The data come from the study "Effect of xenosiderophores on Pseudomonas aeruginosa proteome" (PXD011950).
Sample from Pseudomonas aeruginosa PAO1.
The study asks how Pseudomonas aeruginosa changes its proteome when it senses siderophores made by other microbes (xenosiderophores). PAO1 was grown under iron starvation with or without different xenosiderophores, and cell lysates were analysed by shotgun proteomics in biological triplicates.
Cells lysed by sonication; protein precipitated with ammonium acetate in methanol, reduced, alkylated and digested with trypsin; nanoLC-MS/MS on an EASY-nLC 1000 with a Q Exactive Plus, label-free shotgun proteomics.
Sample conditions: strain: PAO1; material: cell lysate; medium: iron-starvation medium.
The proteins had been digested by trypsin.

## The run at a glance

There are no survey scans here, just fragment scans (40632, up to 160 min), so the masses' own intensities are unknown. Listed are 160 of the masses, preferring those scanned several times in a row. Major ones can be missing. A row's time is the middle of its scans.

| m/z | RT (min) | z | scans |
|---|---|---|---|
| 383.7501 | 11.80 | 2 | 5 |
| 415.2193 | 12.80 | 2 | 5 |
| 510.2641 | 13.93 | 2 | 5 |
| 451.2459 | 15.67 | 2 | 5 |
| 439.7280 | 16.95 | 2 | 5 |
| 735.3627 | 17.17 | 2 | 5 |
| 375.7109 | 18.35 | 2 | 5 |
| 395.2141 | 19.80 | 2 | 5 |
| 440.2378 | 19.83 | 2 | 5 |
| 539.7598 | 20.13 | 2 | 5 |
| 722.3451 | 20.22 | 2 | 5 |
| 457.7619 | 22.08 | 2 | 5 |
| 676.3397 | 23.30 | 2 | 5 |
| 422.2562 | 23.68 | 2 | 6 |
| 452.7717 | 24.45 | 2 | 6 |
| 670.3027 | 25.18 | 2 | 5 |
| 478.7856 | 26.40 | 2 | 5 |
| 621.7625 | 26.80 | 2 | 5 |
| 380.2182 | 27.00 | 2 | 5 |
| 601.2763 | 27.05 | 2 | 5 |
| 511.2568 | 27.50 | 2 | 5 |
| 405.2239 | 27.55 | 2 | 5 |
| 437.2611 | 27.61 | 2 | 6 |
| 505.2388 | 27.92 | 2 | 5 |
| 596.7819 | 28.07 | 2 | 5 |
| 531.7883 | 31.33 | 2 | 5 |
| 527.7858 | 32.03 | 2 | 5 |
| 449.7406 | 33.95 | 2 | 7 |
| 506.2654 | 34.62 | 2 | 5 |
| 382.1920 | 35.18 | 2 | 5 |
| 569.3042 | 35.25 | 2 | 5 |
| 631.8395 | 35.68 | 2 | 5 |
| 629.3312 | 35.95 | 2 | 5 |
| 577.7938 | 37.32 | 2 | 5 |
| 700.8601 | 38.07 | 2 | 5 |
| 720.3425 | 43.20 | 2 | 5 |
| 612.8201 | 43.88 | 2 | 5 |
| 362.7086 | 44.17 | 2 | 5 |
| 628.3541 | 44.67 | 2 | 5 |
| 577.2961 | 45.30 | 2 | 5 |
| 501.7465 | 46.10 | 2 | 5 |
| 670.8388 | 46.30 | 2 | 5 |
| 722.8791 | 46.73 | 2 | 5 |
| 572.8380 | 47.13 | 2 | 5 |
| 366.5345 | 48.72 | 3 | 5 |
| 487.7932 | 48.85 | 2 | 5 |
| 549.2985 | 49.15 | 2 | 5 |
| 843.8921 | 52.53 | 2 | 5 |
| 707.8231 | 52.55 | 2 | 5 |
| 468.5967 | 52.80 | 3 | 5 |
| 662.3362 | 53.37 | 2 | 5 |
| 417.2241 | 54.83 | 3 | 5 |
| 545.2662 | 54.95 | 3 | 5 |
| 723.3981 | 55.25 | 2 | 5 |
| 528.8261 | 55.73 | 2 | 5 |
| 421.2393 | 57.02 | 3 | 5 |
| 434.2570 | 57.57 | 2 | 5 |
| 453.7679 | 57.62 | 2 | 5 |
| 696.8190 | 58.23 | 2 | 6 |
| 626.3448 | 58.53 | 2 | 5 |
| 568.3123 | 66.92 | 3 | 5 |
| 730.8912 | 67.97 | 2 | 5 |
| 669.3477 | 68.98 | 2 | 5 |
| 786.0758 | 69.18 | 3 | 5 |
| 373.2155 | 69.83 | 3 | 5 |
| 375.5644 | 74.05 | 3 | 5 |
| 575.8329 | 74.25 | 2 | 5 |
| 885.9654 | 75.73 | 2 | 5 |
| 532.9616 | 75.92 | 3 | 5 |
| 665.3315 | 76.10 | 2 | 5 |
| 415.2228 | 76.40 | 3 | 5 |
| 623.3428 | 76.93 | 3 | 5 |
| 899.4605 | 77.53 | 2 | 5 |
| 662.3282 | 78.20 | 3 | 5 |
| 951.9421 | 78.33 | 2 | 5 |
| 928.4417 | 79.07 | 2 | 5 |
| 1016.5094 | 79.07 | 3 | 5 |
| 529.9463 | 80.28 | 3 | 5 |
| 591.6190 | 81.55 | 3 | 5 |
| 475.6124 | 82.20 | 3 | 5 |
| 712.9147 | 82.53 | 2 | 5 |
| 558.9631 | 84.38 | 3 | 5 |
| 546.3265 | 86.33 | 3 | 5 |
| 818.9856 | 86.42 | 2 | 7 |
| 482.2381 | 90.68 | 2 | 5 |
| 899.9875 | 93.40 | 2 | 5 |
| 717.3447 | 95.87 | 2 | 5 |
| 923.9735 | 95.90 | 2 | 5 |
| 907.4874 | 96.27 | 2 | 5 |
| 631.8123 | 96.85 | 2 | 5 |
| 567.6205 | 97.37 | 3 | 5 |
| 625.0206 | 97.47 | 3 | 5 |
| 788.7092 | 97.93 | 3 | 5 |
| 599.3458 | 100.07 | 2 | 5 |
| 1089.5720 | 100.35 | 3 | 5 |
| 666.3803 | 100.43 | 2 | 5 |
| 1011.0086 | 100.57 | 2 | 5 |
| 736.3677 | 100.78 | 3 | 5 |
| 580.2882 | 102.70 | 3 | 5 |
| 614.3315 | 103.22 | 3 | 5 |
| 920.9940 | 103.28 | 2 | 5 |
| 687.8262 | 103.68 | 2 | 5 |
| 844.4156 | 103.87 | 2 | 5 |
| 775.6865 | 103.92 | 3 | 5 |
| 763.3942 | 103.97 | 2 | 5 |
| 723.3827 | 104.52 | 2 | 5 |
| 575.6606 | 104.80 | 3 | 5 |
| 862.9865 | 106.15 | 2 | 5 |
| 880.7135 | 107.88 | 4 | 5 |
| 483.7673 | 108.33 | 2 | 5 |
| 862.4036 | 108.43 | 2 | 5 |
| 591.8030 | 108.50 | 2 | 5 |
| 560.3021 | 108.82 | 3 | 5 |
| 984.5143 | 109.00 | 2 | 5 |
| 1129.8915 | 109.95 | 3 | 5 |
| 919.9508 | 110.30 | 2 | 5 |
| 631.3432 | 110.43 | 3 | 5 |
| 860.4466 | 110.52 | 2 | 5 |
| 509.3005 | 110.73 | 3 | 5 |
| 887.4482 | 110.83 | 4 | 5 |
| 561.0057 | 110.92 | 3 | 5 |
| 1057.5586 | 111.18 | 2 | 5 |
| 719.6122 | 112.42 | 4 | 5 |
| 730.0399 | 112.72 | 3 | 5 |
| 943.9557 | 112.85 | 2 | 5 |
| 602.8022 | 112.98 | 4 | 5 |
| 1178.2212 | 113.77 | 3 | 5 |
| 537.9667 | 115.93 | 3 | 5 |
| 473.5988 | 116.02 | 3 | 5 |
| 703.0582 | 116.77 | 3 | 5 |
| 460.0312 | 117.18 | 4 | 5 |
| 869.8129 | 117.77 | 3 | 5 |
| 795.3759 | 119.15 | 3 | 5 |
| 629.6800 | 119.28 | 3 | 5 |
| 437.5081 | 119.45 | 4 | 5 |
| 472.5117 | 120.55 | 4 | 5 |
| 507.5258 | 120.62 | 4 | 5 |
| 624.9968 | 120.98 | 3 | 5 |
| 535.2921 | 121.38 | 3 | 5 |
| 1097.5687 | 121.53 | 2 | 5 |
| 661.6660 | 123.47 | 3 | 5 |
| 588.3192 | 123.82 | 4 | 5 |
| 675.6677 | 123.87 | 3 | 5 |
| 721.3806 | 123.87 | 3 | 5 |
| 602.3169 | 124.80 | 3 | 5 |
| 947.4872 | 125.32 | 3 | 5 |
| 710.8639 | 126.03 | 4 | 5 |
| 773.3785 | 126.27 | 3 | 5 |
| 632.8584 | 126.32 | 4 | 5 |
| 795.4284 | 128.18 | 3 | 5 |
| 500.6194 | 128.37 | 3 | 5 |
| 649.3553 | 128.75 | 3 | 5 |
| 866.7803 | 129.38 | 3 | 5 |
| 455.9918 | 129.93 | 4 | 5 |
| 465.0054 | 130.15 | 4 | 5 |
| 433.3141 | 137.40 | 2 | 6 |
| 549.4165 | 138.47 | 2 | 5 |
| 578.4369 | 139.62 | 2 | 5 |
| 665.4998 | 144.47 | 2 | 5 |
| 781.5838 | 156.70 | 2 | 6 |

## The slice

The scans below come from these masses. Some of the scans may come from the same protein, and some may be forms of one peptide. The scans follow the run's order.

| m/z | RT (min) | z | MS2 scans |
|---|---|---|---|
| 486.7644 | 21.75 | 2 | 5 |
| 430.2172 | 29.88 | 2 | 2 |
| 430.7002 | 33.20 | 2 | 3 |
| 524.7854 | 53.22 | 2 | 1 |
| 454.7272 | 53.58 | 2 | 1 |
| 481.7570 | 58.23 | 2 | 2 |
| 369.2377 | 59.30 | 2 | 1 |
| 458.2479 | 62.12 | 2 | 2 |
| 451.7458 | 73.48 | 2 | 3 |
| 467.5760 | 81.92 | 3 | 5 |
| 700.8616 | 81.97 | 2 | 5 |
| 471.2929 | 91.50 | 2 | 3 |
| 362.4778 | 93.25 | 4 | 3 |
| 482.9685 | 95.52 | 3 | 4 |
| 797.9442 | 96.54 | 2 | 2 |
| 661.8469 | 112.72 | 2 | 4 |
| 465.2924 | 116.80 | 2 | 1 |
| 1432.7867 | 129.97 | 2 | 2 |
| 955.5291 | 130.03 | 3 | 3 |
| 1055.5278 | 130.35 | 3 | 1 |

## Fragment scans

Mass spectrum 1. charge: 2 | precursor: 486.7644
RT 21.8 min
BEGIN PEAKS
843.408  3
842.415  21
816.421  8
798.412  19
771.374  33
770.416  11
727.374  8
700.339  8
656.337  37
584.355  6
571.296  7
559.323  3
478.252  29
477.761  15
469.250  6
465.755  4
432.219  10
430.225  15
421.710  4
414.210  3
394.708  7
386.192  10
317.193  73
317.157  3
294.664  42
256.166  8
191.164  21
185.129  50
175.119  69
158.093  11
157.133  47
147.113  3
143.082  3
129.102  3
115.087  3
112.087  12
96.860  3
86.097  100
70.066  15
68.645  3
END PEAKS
Best match: LAAERDAAR
Conf.: 99%
Protein: Probable ATP-binding component of ABC transporter (PA4222, Q9HWG7)
Peak assignments:
- Imm-L/I, 86.097
- Imm-R-NH3, 112.087
- AA-CO internal, 115.087
- AA internal, 143.082
- a2, 157.133
- y1-NH3, 158.093
- y1, 175.119
- b2, 185.129
- b3, 256.166
- y5^2+, 294.664
- y3, 317.193
- y7-NH3^2+, 386.192
- y7^2+, 394.708
- y4-H2O, 414.210
- y8-NH3^2+, 421.710
- y8^2+, 430.225
- y4, 432.219
- precursor-H2O^2+, 477.761
- precursor-NH3^2+, 478.252
- y5-NH3, 571.296
- b6, 656.337
- y6-NH3, 700.339
- b7, 727.374
- a8, 770.416
- y7-NH3, 771.374
- b8, 798.412
- y8-NH3, 842.415

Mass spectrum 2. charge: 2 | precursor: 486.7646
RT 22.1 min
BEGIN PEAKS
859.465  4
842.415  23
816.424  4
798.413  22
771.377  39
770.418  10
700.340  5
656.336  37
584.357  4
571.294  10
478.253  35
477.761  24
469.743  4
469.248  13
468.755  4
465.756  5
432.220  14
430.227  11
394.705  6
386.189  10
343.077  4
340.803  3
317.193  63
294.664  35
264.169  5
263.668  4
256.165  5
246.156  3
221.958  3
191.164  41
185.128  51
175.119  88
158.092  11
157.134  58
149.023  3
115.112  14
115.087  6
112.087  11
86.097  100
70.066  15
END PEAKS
Same precursor as scan 1 and at about the same time. The peaks in common include that scan's b6, b8, y1, y3, y4, y5^2+, y7^2+ and y8^2+.
Best match: LAAERDAAR
Conf.: 99%
Protein: Probable ATP-binding component of ABC transporter (PA4222, Q9HWG7)
Peak assignments:
- Imm-L/I, 86.097
- Imm-R-NH3, 112.087
- a2, 157.134
- y1-NH3, 158.092
- y1, 175.119
- b2, 185.128
- y2, 246.156
- b3, 256.165
- y5^2+, 294.664
- y3, 317.193
- y7-NH3^2+, 386.189
- y7^2+, 394.705
- y8^2+, 430.227
- y4, 432.220
- precursor-H2O^2+, 477.761
- precursor-NH3^2+, 478.253
- y5-NH3, 571.294
- b6, 656.336
- y6-NH3, 700.340
- a8, 770.418
- y7-NH3, 771.377
- b8, 798.413
- y8-NH3, 842.415

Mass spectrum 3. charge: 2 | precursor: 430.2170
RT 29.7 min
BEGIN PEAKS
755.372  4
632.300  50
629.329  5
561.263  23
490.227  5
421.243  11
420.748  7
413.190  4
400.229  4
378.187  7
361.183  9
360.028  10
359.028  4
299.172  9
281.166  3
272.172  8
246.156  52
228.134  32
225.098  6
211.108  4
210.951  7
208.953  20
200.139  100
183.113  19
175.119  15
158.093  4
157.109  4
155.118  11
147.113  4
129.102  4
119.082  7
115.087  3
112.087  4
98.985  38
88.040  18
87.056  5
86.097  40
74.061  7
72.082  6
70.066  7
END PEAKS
Best match: NLAAEDAR
Conf.: 99%
Protein: Probable ATP-binding component of ABC transporter (PA4222, Q9HWG7)
Peak assignments:
- Imm-L/I, 86.097
- a1, 87.056
- Imm-D, 88.040
- Imm-R-NH3, 112.087
- y1-H2O, 157.109
- y1-NH3, 158.093
- y1, 175.119
- a2, 200.139
- b2-NH3, 211.108
- b2, 228.134
- y2, 246.156
- b3, 299.172
- y3, 361.183
- y4, 490.227
- y5, 561.263
- y6, 632.300

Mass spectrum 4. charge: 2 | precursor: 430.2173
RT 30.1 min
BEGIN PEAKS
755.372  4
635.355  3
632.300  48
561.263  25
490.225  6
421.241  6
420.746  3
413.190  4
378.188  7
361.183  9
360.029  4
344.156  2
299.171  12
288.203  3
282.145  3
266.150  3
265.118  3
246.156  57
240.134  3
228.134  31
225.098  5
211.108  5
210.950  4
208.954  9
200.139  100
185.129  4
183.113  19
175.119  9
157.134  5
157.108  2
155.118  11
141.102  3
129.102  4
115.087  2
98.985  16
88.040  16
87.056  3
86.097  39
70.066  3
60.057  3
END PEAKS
The same precursor as scan 3 and at about the same time. Recurring here: that scan's b2, b3, y1, y2, y3, y4, y5 and y6.
Best match: NLAAEDAR
Conf.: 99%
Protein: Probable ATP-binding component of ABC transporter (PA4222, Q9HWG7)
Peak assignments:
- Imm-L/I, 86.097
- a1, 87.056
- Imm-D, 88.040
- y1-H2O, 157.108
- LA-CO internal, 157.134
- y1, 175.119
- LA internal, 185.129
- a2, 200.139
- b2-NH3, 211.108
- b2, 228.134
- y2, 246.156
- b3-NH3, 282.145
- b3, 299.171
- y3-NH3, 344.156
- y3, 361.183
- y4, 490.225
- y5, 561.263
- y6, 632.300

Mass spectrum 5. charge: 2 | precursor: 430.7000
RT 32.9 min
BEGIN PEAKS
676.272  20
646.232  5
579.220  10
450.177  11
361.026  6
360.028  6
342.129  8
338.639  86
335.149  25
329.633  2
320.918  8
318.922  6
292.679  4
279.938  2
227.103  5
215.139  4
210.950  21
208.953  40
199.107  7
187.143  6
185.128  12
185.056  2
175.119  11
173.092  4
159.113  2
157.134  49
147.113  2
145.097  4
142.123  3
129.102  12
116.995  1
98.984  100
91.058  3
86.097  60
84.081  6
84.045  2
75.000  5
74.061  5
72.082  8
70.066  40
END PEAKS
Best match: ALPEDC[Carbamidomethyl]R
Conf.: 85%
Protein: Probable ATP-binding component of ABC transporter (PA4222, Q9HWG7)
Peak assignments:
- Imm-P, 70.066
- Imm-E-H2O, 84.045
- Imm-L/I, 86.097
- a2, 157.134
- y1, 175.119
- b2, 185.128
- PE-CO internal, 199.107
- PE internal, 227.103
- y5-H2O^2+, 329.633
- y2, 335.149
- y5^2+, 338.639
- PED internal, 342.129
- y3, 450.177
- y4, 579.220
- y5, 676.272

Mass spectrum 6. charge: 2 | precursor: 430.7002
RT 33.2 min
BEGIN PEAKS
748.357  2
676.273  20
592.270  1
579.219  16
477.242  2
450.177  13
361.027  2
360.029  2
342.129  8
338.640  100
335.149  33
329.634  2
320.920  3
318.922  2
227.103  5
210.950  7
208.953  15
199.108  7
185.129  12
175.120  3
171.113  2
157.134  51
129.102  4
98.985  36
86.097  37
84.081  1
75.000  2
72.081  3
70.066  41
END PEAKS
Same precursor as scan 5 and at about the same time. Shared peaks include that scan's b2, y1, y2, y3, y4, y5 and y5^2+.
Best match: ALPEDC[Carbamidomethyl]R
Conf.: 90%
Protein: Probable ATP-binding component of ABC transporter (PA4222, Q9HWG7)
Peak assignments:
- Imm-P, 70.066
- Imm-L/I, 86.097
- a2, 157.134
- y1, 175.120
- b2, 185.129
- PE-CO internal, 199.108
- PE internal, 227.103
- y5-H2O^2+, 329.634
- y2, 335.149
- y5^2+, 338.640
- PED internal, 342.129
- y3, 450.177
- y4, 579.219
- y5, 676.273

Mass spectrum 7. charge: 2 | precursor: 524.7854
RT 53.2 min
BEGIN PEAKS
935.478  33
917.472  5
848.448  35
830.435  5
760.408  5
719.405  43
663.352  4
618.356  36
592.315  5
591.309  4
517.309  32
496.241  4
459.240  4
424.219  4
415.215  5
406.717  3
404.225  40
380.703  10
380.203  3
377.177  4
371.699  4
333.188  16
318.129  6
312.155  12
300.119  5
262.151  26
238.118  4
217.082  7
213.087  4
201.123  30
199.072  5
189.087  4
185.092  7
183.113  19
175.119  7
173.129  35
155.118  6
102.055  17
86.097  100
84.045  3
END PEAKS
Best match: LSETTLAASR
Conf.: 99%
Protein: Probable ATP-binding component of ABC transporter (PA4222, Q9HWG7)
Peak assignments:
- Imm-E-H2O, 84.045
- Imm-L/I, 86.097
- Imm-E, 102.055
- a2, 173.129
- y1, 175.119
- b2-H2O, 183.113
- SE-CO internal, 189.087
- SE-H2O internal, 199.072
- b2, 201.123
- SE internal, 217.082
- y2, 262.151
- SET-H2O internal, 300.119
- b3-H2O, 312.155
- SET internal, 318.129
- y3, 333.188
- y4, 404.225
- y9-H2O^2+, 459.240
- y5, 517.309
- y6, 618.356
- y7, 719.405
- y8-H2O, 830.435
- y8, 848.448
- y9-H2O, 917.472
- y9, 935.478

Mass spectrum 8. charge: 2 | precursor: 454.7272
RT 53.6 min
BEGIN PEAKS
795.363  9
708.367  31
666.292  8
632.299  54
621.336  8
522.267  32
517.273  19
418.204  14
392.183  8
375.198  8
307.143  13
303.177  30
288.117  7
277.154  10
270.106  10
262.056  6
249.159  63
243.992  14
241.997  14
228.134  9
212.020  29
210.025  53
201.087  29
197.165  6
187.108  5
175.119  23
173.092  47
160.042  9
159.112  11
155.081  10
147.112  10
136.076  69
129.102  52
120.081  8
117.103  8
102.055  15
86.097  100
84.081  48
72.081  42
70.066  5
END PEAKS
Best match: LYDVDAGR
Conf.: 99%
Protein: Probable ATP-binding component of ABC transporter (PA4222, Q9HWG7)
Peak assignments:
- Imm-V, 72.081
- Imm-L/I, 86.097
- Imm-Y, 136.076
- y1, 175.119
- a2, 249.159
- b2, 277.154
- y3, 303.177
- b3, 392.183
- y4, 418.204
- y5, 517.273
- y6, 632.299
- y7, 795.363

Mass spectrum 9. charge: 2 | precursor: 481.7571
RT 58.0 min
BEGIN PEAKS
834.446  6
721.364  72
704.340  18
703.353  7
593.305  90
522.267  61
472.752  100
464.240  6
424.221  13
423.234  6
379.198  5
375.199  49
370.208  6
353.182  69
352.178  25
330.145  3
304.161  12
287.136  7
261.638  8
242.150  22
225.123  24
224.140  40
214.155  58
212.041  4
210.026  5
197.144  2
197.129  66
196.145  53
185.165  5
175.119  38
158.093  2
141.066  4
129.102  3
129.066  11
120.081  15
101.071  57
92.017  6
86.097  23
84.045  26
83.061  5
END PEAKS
Best match: QLQAFAER
Conf.: 99%
Protein: Probable ATP-binding component of ABC transporter (PA4222, Q9HWG7)
Peak assignments:
- Imm-E-H2O, 84.045
- Imm-L/I, 86.097
- a1, 101.071
- Imm-F, 120.081
- y1-NH3, 158.093
- y1, 175.119
- a2, 214.155
- b2-H2O, 224.140
- b2-NH3, 225.123
- b2, 242.150
- y4^2+, 261.638
- y2-NH3, 287.136
- y2, 304.161
- y6-H2O^2+, 352.178
- b3-NH3, 353.182
- b3, 370.208
- y3, 375.199
- b4-H2O, 423.234
- b4-NH3, 424.221
- precursor-H2O^2+, 472.752
- y4, 522.267
- y5, 593.305
- y6-H2O, 703.353
- y6-NH3, 704.340
- y6, 721.364
- y7, 834.446

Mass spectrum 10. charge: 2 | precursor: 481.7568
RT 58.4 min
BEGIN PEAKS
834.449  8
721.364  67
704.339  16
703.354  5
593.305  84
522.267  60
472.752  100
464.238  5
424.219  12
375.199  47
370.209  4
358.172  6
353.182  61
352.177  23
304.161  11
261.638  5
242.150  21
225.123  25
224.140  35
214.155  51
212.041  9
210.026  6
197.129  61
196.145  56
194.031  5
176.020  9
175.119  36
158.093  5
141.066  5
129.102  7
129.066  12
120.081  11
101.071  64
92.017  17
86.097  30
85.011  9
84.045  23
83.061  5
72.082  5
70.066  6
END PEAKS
Same precursor as scan 9 and at about the same time. Shared peaks include that scan's y1, y2, y3, y4, y4^2+, y5, y6 and y7.
Best match: QLQAFAER
Conf.: 99%
Protein: Probable ATP-binding component of ABC transporter (PA4222, Q9HWG7)
Peak assignments:
- Imm-E-H2O, 84.045
- Imm-L/I, 86.097
- a1, 101.071
- Imm-F, 120.081
- y1-NH3, 158.093
- y1, 175.119
- a2, 214.155
- b2-H2O, 224.140
- b2-NH3, 225.123
- b2, 242.150
- y4^2+, 261.638
- y2, 304.161
- y6-H2O^2+, 352.177
- b3-NH3, 353.182
- y3-NH3, 358.172
- b3, 370.209
- y3, 375.199
- b4-NH3, 424.219
- precursor-H2O^2+, 472.752
- y4, 522.267
- y5, 593.305
- y6-H2O, 703.354
- y6-NH3, 704.339
- y6, 721.364
- y7, 834.449

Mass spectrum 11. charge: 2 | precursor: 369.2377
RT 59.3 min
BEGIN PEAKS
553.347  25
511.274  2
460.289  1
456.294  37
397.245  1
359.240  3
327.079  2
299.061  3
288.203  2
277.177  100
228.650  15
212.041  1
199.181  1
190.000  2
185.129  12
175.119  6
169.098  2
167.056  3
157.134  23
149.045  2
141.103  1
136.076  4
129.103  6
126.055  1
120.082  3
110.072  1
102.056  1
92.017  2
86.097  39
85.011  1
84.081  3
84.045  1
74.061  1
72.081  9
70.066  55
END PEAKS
Best match: LAPPALR
Conf.: 99%
Protein: Probable ATP-binding component of ABC transporter (PA4222, Q9HWG7)
Peak assignments:
- Imm-P, 70.066
- Imm-L/I, 86.097
- AP-CO internal, 141.103
- a2, 157.134
- AP internal, 169.098
- y1, 175.119
- b2, 185.129
- y4^2+, 228.650
- y5^2+, 277.177
- y2, 288.203
- y3, 359.240
- y4, 456.294
- y5, 553.347

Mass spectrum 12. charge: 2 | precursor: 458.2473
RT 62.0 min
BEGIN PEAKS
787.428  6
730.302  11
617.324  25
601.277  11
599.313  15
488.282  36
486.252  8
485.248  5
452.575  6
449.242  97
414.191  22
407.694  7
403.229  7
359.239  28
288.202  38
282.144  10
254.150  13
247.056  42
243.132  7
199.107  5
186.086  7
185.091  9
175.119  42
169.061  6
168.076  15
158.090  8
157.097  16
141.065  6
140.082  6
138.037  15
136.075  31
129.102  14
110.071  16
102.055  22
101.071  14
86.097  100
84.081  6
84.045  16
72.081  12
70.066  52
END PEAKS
Best match: QGLEEALR
Conf.: 99%
Protein: Probable ATP-binding component of ABC transporter (PA4222, Q9HWG7)
Peak assignments:
- Imm-E-H2O, 84.045
- Imm-L/I, 86.097
- a1, 101.071
- Imm-E, 102.055
- a2, 158.090
- b2-H2O, 168.076
- b2-NH3, 169.061
- y1, 175.119
- b2, 186.086
- LE internal, 243.132
- b3-NH3, 282.144
- y2, 288.202
- y3, 359.239
- precursor-H2O^2+, 449.242
- y4, 488.282
- y5-H2O, 599.313
- y5, 617.324
- y7, 787.428

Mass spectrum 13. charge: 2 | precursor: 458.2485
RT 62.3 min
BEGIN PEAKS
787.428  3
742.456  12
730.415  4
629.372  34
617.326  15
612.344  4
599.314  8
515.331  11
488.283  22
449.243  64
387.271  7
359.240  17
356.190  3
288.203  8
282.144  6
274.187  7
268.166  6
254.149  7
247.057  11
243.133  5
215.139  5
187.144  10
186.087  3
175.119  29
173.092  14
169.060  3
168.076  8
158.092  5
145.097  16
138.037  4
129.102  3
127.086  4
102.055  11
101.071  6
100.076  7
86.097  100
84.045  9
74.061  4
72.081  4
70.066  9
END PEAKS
The same precursor as scan 12 and at about the same time. Recurring here: scan 12's b2, y1, y2, y3, y4, y5 and y7.
Best match: QGLEEALR
Conf.: 99%
Protein: Probable ATP-binding component of ABC transporter (PA4222, Q9HWG7)
Peak assignments:
- Imm-E-H2O, 84.045
- Imm-L/I, 86.097
- a1, 101.071
- Imm-E, 102.055
- a2, 158.092
- b2-H2O, 168.076
- b2-NH3, 169.060
- y1, 175.119
- b2, 186.087
- LE-CO internal, 215.139
- LE internal, 243.133
- b3-NH3, 282.144
- y2, 288.203
- y3, 359.240
- precursor-H2O^2+, 449.243
- y4, 488.283
- y5-H2O, 599.314
- y5, 617.326
- y6, 730.415
- y7, 787.428
Probably mixed in: ATINQLVR/2 at m/z 457.77, with b2 173.092, y2 274.187, y3 387.271, y4 515.331, y5 629.372, y6 742.456

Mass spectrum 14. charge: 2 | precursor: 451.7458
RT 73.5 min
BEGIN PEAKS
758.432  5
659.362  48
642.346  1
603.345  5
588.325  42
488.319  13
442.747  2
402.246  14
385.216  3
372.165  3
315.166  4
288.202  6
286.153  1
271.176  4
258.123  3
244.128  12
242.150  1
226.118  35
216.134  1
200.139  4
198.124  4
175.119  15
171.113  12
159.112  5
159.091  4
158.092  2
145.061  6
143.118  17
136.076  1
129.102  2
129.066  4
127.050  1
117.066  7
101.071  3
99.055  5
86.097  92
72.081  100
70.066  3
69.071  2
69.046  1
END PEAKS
Best match: GSVAWNLR
Conf.: 99%
Protein: Probable ATP-binding component of ABC transporter (PA4222, Q9HWG7)
Peak assignments:
- Imm-V, 72.081
- Imm-L/I, 86.097
- a2, 117.066
- b2-H2O, 127.050
- VA-CO internal, 143.118
- b2, 145.061
- y1-NH3, 158.092
- Imm-W, 159.091
- VA internal, 171.113
- y1, 175.119
- a3, 216.134
- b3-H2O, 226.118
- b3, 244.128
- AW internal, 258.123
- y2-NH3, 271.176
- y4-NH3^2+, 286.153
- y2, 288.202
- b4, 315.166
- AWN internal, 372.165
- y3-NH3, 385.216
- y3, 402.246
- y4, 588.325
- y5, 659.362
- y6, 758.432

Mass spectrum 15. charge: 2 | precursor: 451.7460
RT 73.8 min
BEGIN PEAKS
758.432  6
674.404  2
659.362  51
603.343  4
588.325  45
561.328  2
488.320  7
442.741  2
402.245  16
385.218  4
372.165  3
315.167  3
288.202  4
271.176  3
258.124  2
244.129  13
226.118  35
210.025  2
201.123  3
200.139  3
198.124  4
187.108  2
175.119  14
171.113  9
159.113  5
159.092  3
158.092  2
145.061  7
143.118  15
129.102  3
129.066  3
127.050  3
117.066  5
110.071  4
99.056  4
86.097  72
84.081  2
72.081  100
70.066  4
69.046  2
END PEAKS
Same precursor as scan 14 and at about the same time. Recurring here: that scan's b3, b4, y1, y2, y3, y4, y5 and y6.
Best match: GSVAWNLR
Conf.: 99%
Protein: Probable ATP-binding component of ABC transporter (PA4222, Q9HWG7)
Peak assignments:
- Imm-V, 72.081
- Imm-L/I, 86.097
- a2, 117.066
- b2-H2O, 127.050
- VA-CO internal, 143.118
- b2, 145.061
- y1-NH3, 158.092
- Imm-W, 159.092
- SV-CO internal, 159.113
- VA internal, 171.113
- y1, 175.119
- SV internal, 187.108
- b3-H2O, 226.118
- b3, 244.129
- AW internal, 258.124
- y2-NH3, 271.176
- y2, 288.202
- b4, 315.167
- AWN internal, 372.165
- y3-NH3, 385.218
- y3, 402.245
- precursor-H2O^2+, 442.741
- y4, 588.325
- y5, 659.362
- y6, 758.432

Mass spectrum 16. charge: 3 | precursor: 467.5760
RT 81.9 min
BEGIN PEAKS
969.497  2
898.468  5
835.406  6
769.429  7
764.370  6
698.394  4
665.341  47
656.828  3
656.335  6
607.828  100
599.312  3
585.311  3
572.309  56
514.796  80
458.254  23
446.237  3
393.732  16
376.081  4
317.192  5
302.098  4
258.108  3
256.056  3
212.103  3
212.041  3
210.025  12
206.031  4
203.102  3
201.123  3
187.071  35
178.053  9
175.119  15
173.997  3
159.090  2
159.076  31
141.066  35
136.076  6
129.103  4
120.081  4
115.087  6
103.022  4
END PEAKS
Best match: ADADLEALREAAR
Conf.: 99%
Protein: Probable ATP-binding component of ABC transporter (PA4222, Q9HWG7)
Peak assignments:
- a2, 159.076
- y1, 175.119
- b2, 187.071
- b3, 258.108
- DAD internal, 302.098
- y3, 317.192
- y7^2+, 393.732
- y4, 446.237
- y8^2+, 458.254
- y9^2+, 514.796
- y10^2+, 572.309
- y5-NH3, 585.311
- y11-NH3^2+, 599.312
- y11^2+, 607.828
- y12-H2O^2+, 656.335
- y12-NH3^2+, 656.828
- y12^2+, 665.341
- y6-NH3, 698.394
- y7-NH3, 769.429
- y8-NH3, 898.468

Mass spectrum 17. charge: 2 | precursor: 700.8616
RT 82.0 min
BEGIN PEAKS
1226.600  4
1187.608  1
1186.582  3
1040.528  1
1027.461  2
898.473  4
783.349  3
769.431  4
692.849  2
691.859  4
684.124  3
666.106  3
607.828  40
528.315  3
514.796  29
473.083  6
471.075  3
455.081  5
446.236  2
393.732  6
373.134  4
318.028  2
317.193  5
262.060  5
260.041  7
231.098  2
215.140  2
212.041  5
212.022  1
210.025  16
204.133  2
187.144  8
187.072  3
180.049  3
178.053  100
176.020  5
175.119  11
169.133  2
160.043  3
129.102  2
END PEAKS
Same neutral mass as scan 16, in a different charge state and at about the same time. Recurring here: that scan's b2, y1, y3, y4, y7^2+, y9^2+ and y11^2+.
Best match: ADADLEALREAAR
Conf.: 99%
Protein: Probable ATP-binding component of ABC transporter (PA4222, Q9HWG7)
Peak assignments:
- y1, 175.119
- b2, 187.072
- y3, 317.193
- b4, 373.134
- y7^2+, 393.732
- y4, 446.236
- y9^2+, 514.796
- y11^2+, 607.828
- precursor-H2O^2+, 691.859
- y7-NH3, 769.431
- y8-NH3, 898.473
- b12, 1226.600

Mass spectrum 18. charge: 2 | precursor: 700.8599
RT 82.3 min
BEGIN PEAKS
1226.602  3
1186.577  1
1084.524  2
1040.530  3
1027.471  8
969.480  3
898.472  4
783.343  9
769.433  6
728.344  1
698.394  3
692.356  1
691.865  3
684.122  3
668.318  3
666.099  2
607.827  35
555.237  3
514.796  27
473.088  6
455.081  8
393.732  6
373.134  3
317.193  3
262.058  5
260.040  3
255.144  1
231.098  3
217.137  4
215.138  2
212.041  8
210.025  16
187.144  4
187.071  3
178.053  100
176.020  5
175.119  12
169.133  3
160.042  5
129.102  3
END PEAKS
Same neutral mass as scan 16, in a different charge state and at about the same time. The peaks in common include that scan's b2, y1, y3, y7^2+, y9^2+ and y11^2+.
Best match: ADADLEALREAAR
Conf.: 90%
Protein: Probable ATP-binding component of ABC transporter (PA4222, Q9HWG7)
Peak assignments:
- y1, 175.119
- b2, 187.071
- y3, 317.193
- b4, 373.134
- y7^2+, 393.732
- y9^2+, 514.796
- y11^2+, 607.827
- y6-NH3, 698.394
- y7-NH3, 769.433
- y8-NH3, 898.472
- b10, 1084.524
- b12, 1226.602

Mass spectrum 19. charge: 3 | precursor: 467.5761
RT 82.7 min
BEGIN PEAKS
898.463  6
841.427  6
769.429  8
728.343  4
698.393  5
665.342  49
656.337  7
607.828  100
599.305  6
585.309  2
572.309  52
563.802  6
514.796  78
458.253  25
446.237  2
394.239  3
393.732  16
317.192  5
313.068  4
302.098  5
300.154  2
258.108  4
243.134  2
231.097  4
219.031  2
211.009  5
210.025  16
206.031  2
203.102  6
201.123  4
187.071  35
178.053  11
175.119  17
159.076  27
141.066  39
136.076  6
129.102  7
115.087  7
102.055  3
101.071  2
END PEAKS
Same precursor as scan 16. Shared peaks include that scan's y3, y4, y7^2+, y8^2+, y9^2+, y10^2+, y11^2+ and y12^2+.
Best match: ADADLEALREAAR
Conf.: 99%
Protein: Probable ATP-binding component of ABC transporter (PA4222, Q9HWG7)
Peak assignments:
- Imm-E, 102.055
- a2, 159.076
- y1, 175.119
- b2, 187.071
- LE internal, 243.134
- b3, 258.108
- ADL internal, 300.154
- DAD internal, 302.098
- y3, 317.192
- y7^2+, 393.732
- y4, 446.237
- y8^2+, 458.253
- y9^2+, 514.796
- y10-NH3^2+, 563.802
- y10^2+, 572.309
- y5-NH3, 585.309
- y11^2+, 607.828
- y12-H2O^2+, 656.337
- y12^2+, 665.342
- y6-NH3, 698.393
- y7-NH3, 769.429

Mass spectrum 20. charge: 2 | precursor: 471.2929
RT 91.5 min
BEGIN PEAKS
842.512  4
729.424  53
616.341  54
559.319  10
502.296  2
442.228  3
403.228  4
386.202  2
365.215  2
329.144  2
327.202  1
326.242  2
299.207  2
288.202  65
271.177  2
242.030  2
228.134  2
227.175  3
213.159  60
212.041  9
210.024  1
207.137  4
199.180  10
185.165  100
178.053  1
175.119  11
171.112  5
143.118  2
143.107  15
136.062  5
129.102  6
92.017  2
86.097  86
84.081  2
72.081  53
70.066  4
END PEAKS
Best match: VLLGGVDIR
Conf.: 99%
Protein: Probable ATP-binding component of ABC transporter (PA4222, Q9HWG7)
Peak assignments:
- Imm-V, 72.081
- Imm-L/I, 86.097
- LG-CO internal, 143.118
- LG internal, 171.112
- y1, 175.119
- a2, 185.165
- LL-CO internal, 199.180
- b2, 213.159
- LL internal, 227.175
- LGG internal, 228.134
- y2-NH3, 271.177
- y2, 288.202
- b3, 326.242
- LGGV internal, 327.202
- GGVD internal, 329.144
- y7^2+, 365.215
- y3-NH3, 386.202
- y3, 403.228
- y4, 502.296
- y5, 559.319
- y6, 616.341
- y7, 729.424
- y8, 842.512

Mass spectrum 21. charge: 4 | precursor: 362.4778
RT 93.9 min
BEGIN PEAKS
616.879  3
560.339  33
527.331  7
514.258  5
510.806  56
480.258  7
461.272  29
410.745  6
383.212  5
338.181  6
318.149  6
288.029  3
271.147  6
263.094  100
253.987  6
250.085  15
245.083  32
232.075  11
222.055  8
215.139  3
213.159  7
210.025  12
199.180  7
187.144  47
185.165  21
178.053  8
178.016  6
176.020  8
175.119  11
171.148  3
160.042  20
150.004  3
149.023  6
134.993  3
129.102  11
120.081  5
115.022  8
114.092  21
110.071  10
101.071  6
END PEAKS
Best match: TLLVVTHRPALAR
Conf.: 99%
Protein: Probable ATP-binding component of ABC transporter (PA4222, Q9HWG7)
Peak assignments:
- Imm-H, 110.071
- y1, 175.119
- a2, 187.144
- b2, 215.139
- VTH internal, 338.181
- y7^2+, 410.745
- y8^2+, 461.272
- y9^2+, 510.806
- y5, 527.331
- y10^2+, 560.339
- y11^2+, 616.879

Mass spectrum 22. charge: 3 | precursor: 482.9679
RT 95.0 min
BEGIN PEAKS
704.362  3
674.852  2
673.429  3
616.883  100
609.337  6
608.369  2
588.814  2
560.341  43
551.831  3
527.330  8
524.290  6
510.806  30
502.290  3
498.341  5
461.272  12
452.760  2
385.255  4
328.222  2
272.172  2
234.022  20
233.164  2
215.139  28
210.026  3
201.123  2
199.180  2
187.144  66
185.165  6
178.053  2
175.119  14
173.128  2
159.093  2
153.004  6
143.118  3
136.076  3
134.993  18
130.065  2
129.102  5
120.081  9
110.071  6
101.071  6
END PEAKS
Same neutral mass as scan 21, in a different charge state. Shared peaks include scan 21's b2, y1, y5, y8^2+, y9^2+, y10^2+ and y11^2+.
Best match: TLLVVTHRPALAR
Conf.: 99%
Protein: Probable ATP-binding component of ABC transporter (PA4222, Q9HWG7)
Peak assignments:
- Imm-H, 110.071
- VT-CO internal, 173.128
- y1, 175.119
- a2, 187.144
- VT internal, 201.123
- b2, 215.139
- b3, 328.222
- y8-NH3^2+, 452.760
- y8^2+, 461.272
- y9-NH3^2+, 502.290
- y9^2+, 510.806
- y5, 527.330
- y10-NH3^2+, 551.831
- y10^2+, 560.341
- y11-NH3^2+, 608.369
- y11^2+, 616.883
- y12^2+, 673.429

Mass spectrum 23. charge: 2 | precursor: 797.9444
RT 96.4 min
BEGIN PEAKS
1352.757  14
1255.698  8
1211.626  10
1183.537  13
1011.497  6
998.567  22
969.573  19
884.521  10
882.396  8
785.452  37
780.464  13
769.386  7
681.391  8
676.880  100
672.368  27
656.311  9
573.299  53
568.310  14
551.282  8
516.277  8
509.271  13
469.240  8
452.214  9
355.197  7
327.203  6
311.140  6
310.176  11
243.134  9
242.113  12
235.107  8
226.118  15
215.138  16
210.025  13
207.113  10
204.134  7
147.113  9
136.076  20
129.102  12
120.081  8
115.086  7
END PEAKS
Best match: LEPGSLNVLVGPSGAGK
Conf.: 99%
Protein: Probable ATP-binding component of ABC transporter (PA4222, Q9HWG7)
Peak assignments:
- y1-H2O, 129.102
- y1, 147.113
- y2, 204.134
- a2, 215.138
- PGS internal, 242.113
- b2, 243.134
- LNV internal, 327.203
- PGSL internal, 355.197
- PGSLN internal, 469.240
- y6, 516.277
- PGSLNV internal, 568.310
- y7, 573.299
- y8, 672.368
- y15^2+, 676.880
- y9, 785.452
- y10, 884.521
- y11, 998.567
- y14, 1255.698
- y15, 1352.757

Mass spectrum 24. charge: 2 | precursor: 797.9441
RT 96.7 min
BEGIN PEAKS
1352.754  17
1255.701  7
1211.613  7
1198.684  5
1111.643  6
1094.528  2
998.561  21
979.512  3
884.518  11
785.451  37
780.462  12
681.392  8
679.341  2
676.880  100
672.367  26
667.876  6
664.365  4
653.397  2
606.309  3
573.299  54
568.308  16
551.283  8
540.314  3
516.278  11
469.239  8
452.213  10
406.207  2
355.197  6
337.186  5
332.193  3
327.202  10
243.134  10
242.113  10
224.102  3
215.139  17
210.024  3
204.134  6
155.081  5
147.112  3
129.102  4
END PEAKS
The same precursor as scan 23 and at about the same time. The peaks in common include that scan's y7, y8, y9, y10, y11, y14, y15 and y15^2+.
Best match: LEPGSLNVLVGPSGAGK
Conf.: 99%
Protein: Probable ATP-binding component of ABC transporter (PA4222, Q9HWG7)
Peak assignments:
- y1-H2O, 129.102
- y1, 147.112
- PG internal, 155.081
- y2, 204.134
- a2, 215.139
- PGS-H2O internal, 224.102
- PGS internal, 242.113
- b2, 243.134
- LNV internal, 327.202
- y4, 332.193
- PGSL internal, 355.197
- PGSLN internal, 469.239
- y6, 516.278
- PGSLNV internal, 568.308
- y7, 573.299
- y15-H2O^2+, 667.876
- y8, 672.367
- y15^2+, 676.880
- y9, 785.451
- y10, 884.518
- y11, 998.561
- y12, 1111.643
- y13, 1198.684
- y14, 1255.701
- y15, 1352.754

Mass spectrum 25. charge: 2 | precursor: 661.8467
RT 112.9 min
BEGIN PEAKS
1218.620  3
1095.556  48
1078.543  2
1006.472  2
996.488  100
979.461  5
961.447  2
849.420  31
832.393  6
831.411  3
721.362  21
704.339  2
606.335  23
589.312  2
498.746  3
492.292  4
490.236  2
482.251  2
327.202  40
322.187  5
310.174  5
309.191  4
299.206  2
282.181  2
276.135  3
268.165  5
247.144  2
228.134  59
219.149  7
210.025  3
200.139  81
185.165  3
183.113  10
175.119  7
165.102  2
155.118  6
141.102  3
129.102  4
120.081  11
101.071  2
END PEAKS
Best match: NLVFQDNGLFR
Conf.: 99%
Protein: Probable ATP-binding component of ABC transporter (PA4222, Q9HWG7)
Peak assignments:
- Imm-Q, 101.071
- Imm-F, 120.081
- y1, 175.119
- a2, 200.139
- VF-CO internal, 219.149
- b2, 228.134
- VF internal, 247.144
- FQ internal, 276.135
- a3, 299.206
- b3-H2O, 309.191
- b3-NH3, 310.174
- y2, 322.187
- b3, 327.202
- y8-NH3^2+, 490.236
- y4, 492.292
- y8^2+, 498.746
- y5-NH3, 589.312
- y5, 606.335
- y6-NH3, 704.339
- y6, 721.362
- y7-NH3, 832.393
- y7, 849.420
- y8-NH3, 979.461
- y8, 996.488
- y9, 1095.556

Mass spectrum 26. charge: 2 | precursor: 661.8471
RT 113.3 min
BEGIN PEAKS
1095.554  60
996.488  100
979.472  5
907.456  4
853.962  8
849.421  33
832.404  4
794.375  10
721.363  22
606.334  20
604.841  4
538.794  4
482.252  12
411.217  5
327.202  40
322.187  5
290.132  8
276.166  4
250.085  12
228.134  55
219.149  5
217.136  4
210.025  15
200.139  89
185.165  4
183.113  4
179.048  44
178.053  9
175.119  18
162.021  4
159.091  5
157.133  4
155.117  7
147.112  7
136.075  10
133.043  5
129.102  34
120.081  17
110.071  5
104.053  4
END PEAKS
The same precursor as scan 25 and at about the same time. The peaks in common include scan 25's b3, y1, y2, y5, y6, y7, y8 and y9.
Best match: NLVFQDNGLFR
Conf.: 99%
Protein: Probable ATP-binding component of ABC transporter (PA4222, Q9HWG7)
Peak assignments:
- Imm-F, 120.081
- y1, 175.119
- a2, 200.139
- b2, 228.134
- y2, 322.187
- b3, 327.202
- y5, 606.334
- y6, 721.363
- y7, 849.421
- y8, 996.488
- y9, 1095.554

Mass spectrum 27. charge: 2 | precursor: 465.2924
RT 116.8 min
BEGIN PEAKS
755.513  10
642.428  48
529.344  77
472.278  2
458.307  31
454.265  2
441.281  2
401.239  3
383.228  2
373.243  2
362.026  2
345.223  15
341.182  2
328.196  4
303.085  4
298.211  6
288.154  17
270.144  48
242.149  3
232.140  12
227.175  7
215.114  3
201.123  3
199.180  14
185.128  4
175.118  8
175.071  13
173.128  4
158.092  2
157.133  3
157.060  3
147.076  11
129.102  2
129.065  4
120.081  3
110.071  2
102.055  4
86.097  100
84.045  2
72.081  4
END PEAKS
Best match: SSLLALLGR
Conf.: 99%
Protein: Probable ATP-binding component of ABC transporter (PA4222, Q9HWG7)
Peak assignments:
- Imm-L/I, 86.097
- a2, 147.076
- b2-H2O, 157.060
- LA-CO internal, 157.133
- y1-NH3, 158.092
- SL-CO internal, 173.128
- b2, 175.071
- y1, 175.118
- LA internal, 185.128
- LL-CO internal, 199.180
- SL internal, 201.123
- y2-NH3, 215.114
- LL internal, 227.175
- y2, 232.140
- b3-H2O, 270.144
- b3, 288.154
- LLA internal, 298.211
- y3-NH3, 328.196
- y3, 345.223
- a4, 373.243
- b4-H2O, 383.228
- b4, 401.239
- y4-NH3, 441.281
- b5-H2O, 454.265
- y4, 458.307
- b5, 472.278
- y5, 529.344
- y6, 642.428
- y7, 755.513

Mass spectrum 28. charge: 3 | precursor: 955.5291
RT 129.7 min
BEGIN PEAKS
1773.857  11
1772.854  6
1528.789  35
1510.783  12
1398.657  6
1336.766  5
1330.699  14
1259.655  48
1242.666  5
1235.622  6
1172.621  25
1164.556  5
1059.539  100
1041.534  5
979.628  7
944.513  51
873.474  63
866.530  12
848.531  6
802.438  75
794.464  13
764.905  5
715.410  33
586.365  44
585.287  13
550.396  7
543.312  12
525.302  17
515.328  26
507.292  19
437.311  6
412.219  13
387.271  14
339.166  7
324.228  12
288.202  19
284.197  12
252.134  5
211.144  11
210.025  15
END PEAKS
Best match: GLLSTAPLLLLDEPTASLDAASEAQVLR
Conf.: 99%
Protein: Probable ATP-binding component of ABC transporter (PA4222, Q9HWG7)
Peak assignments:
- PL internal, 211.144
- b3, 284.197
- y2, 288.202
- PLL internal, 324.228
- y3, 387.271
- PLLL internal, 437.311
- y4, 515.328
- b6-H2O, 525.302
- b6, 543.312
- PLLLL internal, 550.396
- PTASLD internal, 585.287
- y5, 586.365
- y6, 715.410
- y15^2+, 764.905
- y7, 802.438
- b9-H2O, 848.531
- b9, 866.530
- y8, 873.474
- y9, 944.513
- y10-H2O, 1041.534
- y10, 1059.539
- y11, 1172.621
- y12, 1259.655
- y13, 1330.699
- b13, 1336.766
- y15-H2O, 1510.783
- y15, 1528.789
- y17, 1772.854
- y17 isotope, 1773.857

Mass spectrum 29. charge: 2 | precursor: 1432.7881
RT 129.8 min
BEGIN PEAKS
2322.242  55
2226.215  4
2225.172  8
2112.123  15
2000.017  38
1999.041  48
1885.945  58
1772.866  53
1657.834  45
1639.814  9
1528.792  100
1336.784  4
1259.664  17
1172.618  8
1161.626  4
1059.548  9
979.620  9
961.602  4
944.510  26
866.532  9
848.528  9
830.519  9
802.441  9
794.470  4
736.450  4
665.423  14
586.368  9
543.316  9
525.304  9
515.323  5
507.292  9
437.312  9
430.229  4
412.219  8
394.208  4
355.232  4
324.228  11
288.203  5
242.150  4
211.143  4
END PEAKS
Same neutral mass as scan 28, in a different charge state and at about the same time. The peaks in common include that scan's y5, y7, y9, y10, y11, y12, y15 and y17.
Best match: GLLSTAPLLLLDEPTASLDAASEAQVLR
Conf.: 99%
Protein: Probable ATP-binding component of ABC transporter (PA4222, Q9HWG7)
Peak assignments:
- PL internal, 211.143
- y2, 288.203
- PLL internal, 324.228
- PLLL internal, 437.312
- y4, 515.323
- b6-H2O, 525.304
- b6, 543.316
- y5, 586.368
- PLLLLD internal, 665.423
- y7, 802.441
- b9-H2O, 848.528
- b9, 866.532
- y9, 944.510
- b10-H2O, 961.602
- b10, 979.620
- y10, 1059.548
- y22^2+, 1161.626
- y11, 1172.618
- y12, 1259.664
- b13, 1336.784
- y15, 1528.792
- y16-H2O, 1639.814
- y16, 1657.834
- y17, 1772.866
- y18, 1885.945
- y19, 1999.041
- y20, 2112.123
- y21, 2225.172
- y22, 2322.242

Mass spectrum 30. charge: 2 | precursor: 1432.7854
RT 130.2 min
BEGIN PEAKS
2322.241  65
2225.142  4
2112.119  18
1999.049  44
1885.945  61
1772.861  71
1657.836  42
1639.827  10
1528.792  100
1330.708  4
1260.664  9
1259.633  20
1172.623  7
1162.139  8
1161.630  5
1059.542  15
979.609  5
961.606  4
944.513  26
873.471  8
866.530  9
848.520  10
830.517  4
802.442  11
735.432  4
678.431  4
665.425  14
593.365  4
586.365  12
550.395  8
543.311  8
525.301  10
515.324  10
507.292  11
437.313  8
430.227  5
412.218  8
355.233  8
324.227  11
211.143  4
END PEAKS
Same precursor as scan 29 and at about the same time. Shared peaks include scan 29's y15, y16, y17, y18, y19, y20, y22 and y22^2+.
Best match: GLLSTAPLLLLDEPTASLDAASEAQVLR
Conf.: 99%
Protein: Probable ATP-binding component of ABC transporter (PA4222, Q9HWG7)
Peak assignments:
- PL internal, 211.143
- PLL internal, 324.227
- PLLL internal, 437.313
- y4, 515.324
- b6-H2O, 525.301
- b6, 543.311
- PLLLL internal, 550.395
- y5, 586.365
- PLLLLD internal, 665.425
- b8-H2O, 735.432
- y7, 802.442
- b9-H2O, 848.520
- b9, 866.530
- y8, 873.471
- y9, 944.513
- b10-H2O, 961.606
- b10, 979.609
- y10, 1059.542
- y22^2+, 1161.630
- y22^2+ isotope, 1162.139
- y11, 1172.623
- y13, 1330.708
- y15, 1528.792
- y16-H2O, 1639.827
- y16, 1657.836
- y17, 1772.861
- y18, 1885.945
- y19, 1999.049
- y20, 2112.119
- y22, 2322.241

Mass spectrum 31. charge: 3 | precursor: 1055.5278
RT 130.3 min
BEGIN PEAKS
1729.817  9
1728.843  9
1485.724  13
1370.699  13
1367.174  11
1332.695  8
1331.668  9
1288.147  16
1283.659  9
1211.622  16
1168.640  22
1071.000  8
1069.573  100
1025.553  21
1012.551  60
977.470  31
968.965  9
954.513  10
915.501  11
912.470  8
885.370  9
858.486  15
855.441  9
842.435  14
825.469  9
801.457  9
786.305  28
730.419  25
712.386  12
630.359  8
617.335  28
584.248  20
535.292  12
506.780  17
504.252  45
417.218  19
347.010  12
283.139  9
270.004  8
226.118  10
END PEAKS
Best match: AVGLLEEIEAWPQGWDSDVGPGGALLSGGQR
Conf.: 99%
Protein: Probable ATP-binding component of ABC transporter (PA4222, Q9HWG7)
Peak assignments:
- PQ internal, 226.118
- PQG internal, 283.139
- y4, 417.218
- y5, 504.252
- y11^2+, 506.780
- y12^2+, 535.292
- PQGWD internal, 584.248
- y6, 617.335
- b7, 712.386
- y7, 730.419
- y8, 801.457
- b8, 825.469
- y10, 915.501
- b9, 954.513
- y20-NH3^2+, 968.965
- y20^2+, 977.470
- y11, 1012.551
- b10, 1025.553
- y12, 1069.573
- y13, 1168.640
- b11, 1211.622
- y14, 1283.659
- y15, 1370.699
- y16, 1485.724

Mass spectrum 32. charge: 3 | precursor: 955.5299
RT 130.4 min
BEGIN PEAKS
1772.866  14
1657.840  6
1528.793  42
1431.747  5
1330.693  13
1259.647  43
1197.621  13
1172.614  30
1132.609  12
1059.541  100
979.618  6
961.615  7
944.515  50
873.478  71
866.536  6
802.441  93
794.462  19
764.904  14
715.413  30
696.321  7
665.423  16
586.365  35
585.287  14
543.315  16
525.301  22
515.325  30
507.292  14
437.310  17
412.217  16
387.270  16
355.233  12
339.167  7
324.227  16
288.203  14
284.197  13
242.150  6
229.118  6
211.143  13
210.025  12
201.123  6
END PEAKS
The same precursor as scan 28. Recurring here: that scan's y9, y10, y11, y12, y13, y15, y15^2+ and y17.
Best match: GLLSTAPLLLLDEPTASLDAASEAQVLR
Conf.: 99%
Protein: Probable ATP-binding component of ABC transporter (PA4222, Q9HWG7)
Peak assignments:
- LS internal, 201.123
- PL internal, 211.143
- LD internal, 229.118
- b3, 284.197
- y2, 288.203
- PLL internal, 324.227
- y3, 387.270
- PLLL internal, 437.310
- y4, 515.325
- b6-H2O, 525.301
- b6, 543.315
- PTASLD internal, 585.287
- y5, 586.365
- PLLLLD internal, 665.423
- y6, 715.413
- y15^2+, 764.904
- y7, 802.441
- b9, 866.536
- y8, 873.478
- y9, 944.515
- b10-H2O, 961.615
- b10, 979.618
- y10, 1059.541
- y11, 1172.614
- y12, 1259.647
- y13, 1330.693
- y14, 1431.747
- y15, 1528.793
- y16, 1657.840
- y17, 1772.866

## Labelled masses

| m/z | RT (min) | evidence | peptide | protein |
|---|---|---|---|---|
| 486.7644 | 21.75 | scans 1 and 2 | LAAERDAAR | Probable ATP-binding component of ABC transporter (Q9HWG7) |
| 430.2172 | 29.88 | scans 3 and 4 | NLAAEDAR | Probable ATP-binding component of ABC transporter (Q9HWG7) |
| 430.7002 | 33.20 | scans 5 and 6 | ALPEDC[Carbamidomethyl]R | Probable ATP-binding component of ABC transporter (Q9HWG7) |
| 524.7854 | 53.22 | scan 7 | LSETTLAASR | Probable ATP-binding component of ABC transporter (Q9HWG7) |
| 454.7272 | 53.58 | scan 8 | LYDVDAGR | Probable ATP-binding component of ABC transporter (Q9HWG7) |
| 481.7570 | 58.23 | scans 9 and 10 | QLQAFAER | Probable ATP-binding component of ABC transporter (Q9HWG7) |
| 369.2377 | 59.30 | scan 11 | LAPPALR | Probable ATP-binding component of ABC transporter (Q9HWG7) |
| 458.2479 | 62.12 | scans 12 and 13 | QGLEEALR | Probable ATP-binding component of ABC transporter (Q9HWG7) |
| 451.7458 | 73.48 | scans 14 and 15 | GSVAWNLR | Probable ATP-binding component of ABC transporter (Q9HWG7) |
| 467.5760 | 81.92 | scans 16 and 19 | ADADLEALREAAR | Probable ATP-binding component of ABC transporter (Q9HWG7) |
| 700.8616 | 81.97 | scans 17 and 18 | ADADLEALREAAR | Probable ATP-binding component of ABC transporter (Q9HWG7) |
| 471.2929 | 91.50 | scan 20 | VLLGGVDIR | Probable ATP-binding component of ABC transporter (Q9HWG7) |
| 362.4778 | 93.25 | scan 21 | TLLVVTHRPALAR | Probable ATP-binding component of ABC transporter (Q9HWG7) |
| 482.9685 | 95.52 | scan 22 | TLLVVTHRPALAR | Probable ATP-binding component of ABC transporter (Q9HWG7) |
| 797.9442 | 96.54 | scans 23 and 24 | LEPGSLNVLVGPSGAGK | Probable ATP-binding component of ABC transporter (Q9HWG7) |
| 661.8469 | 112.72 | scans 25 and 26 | NLVFQDNGLFR | Probable ATP-binding component of ABC transporter (Q9HWG7) |
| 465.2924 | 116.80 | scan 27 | SSLLALLGR | Probable ATP-binding component of ABC transporter (Q9HWG7) |
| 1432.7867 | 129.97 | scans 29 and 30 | GLLSTAPLLLLDEPTASLDAASEAQVLR | Probable ATP-binding component of ABC transporter (Q9HWG7) |
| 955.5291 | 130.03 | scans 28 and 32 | GLLSTAPLLLLDEPTASLDAASEAQVLR | Probable ATP-binding component of ABC transporter (Q9HWG7) |
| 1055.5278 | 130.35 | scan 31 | AVGLLEEIEAWPQGWDSDVGPGGALLSGGQR | Probable ATP-binding component of ABC transporter (Q9HWG7) |

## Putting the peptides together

- Scans 1, 2, 3, 4, 5, 6, 7, 8, 9, 10, 11, 12, 13, 14, 15, 16, 17, 18, 19, 20, 21, 22, 23, 24, 25, 26, 27, 28, 29, 30, 31 and 32: 17 peptides of Probable ATP-binding component of ABC transporter (PA4222, Q9HWG7). These scans cover residues 9-15, 100-106, 176-200, 215-222, 351-393, 395-423, 427-470, 478-505 and 515-527 of its 574 residues.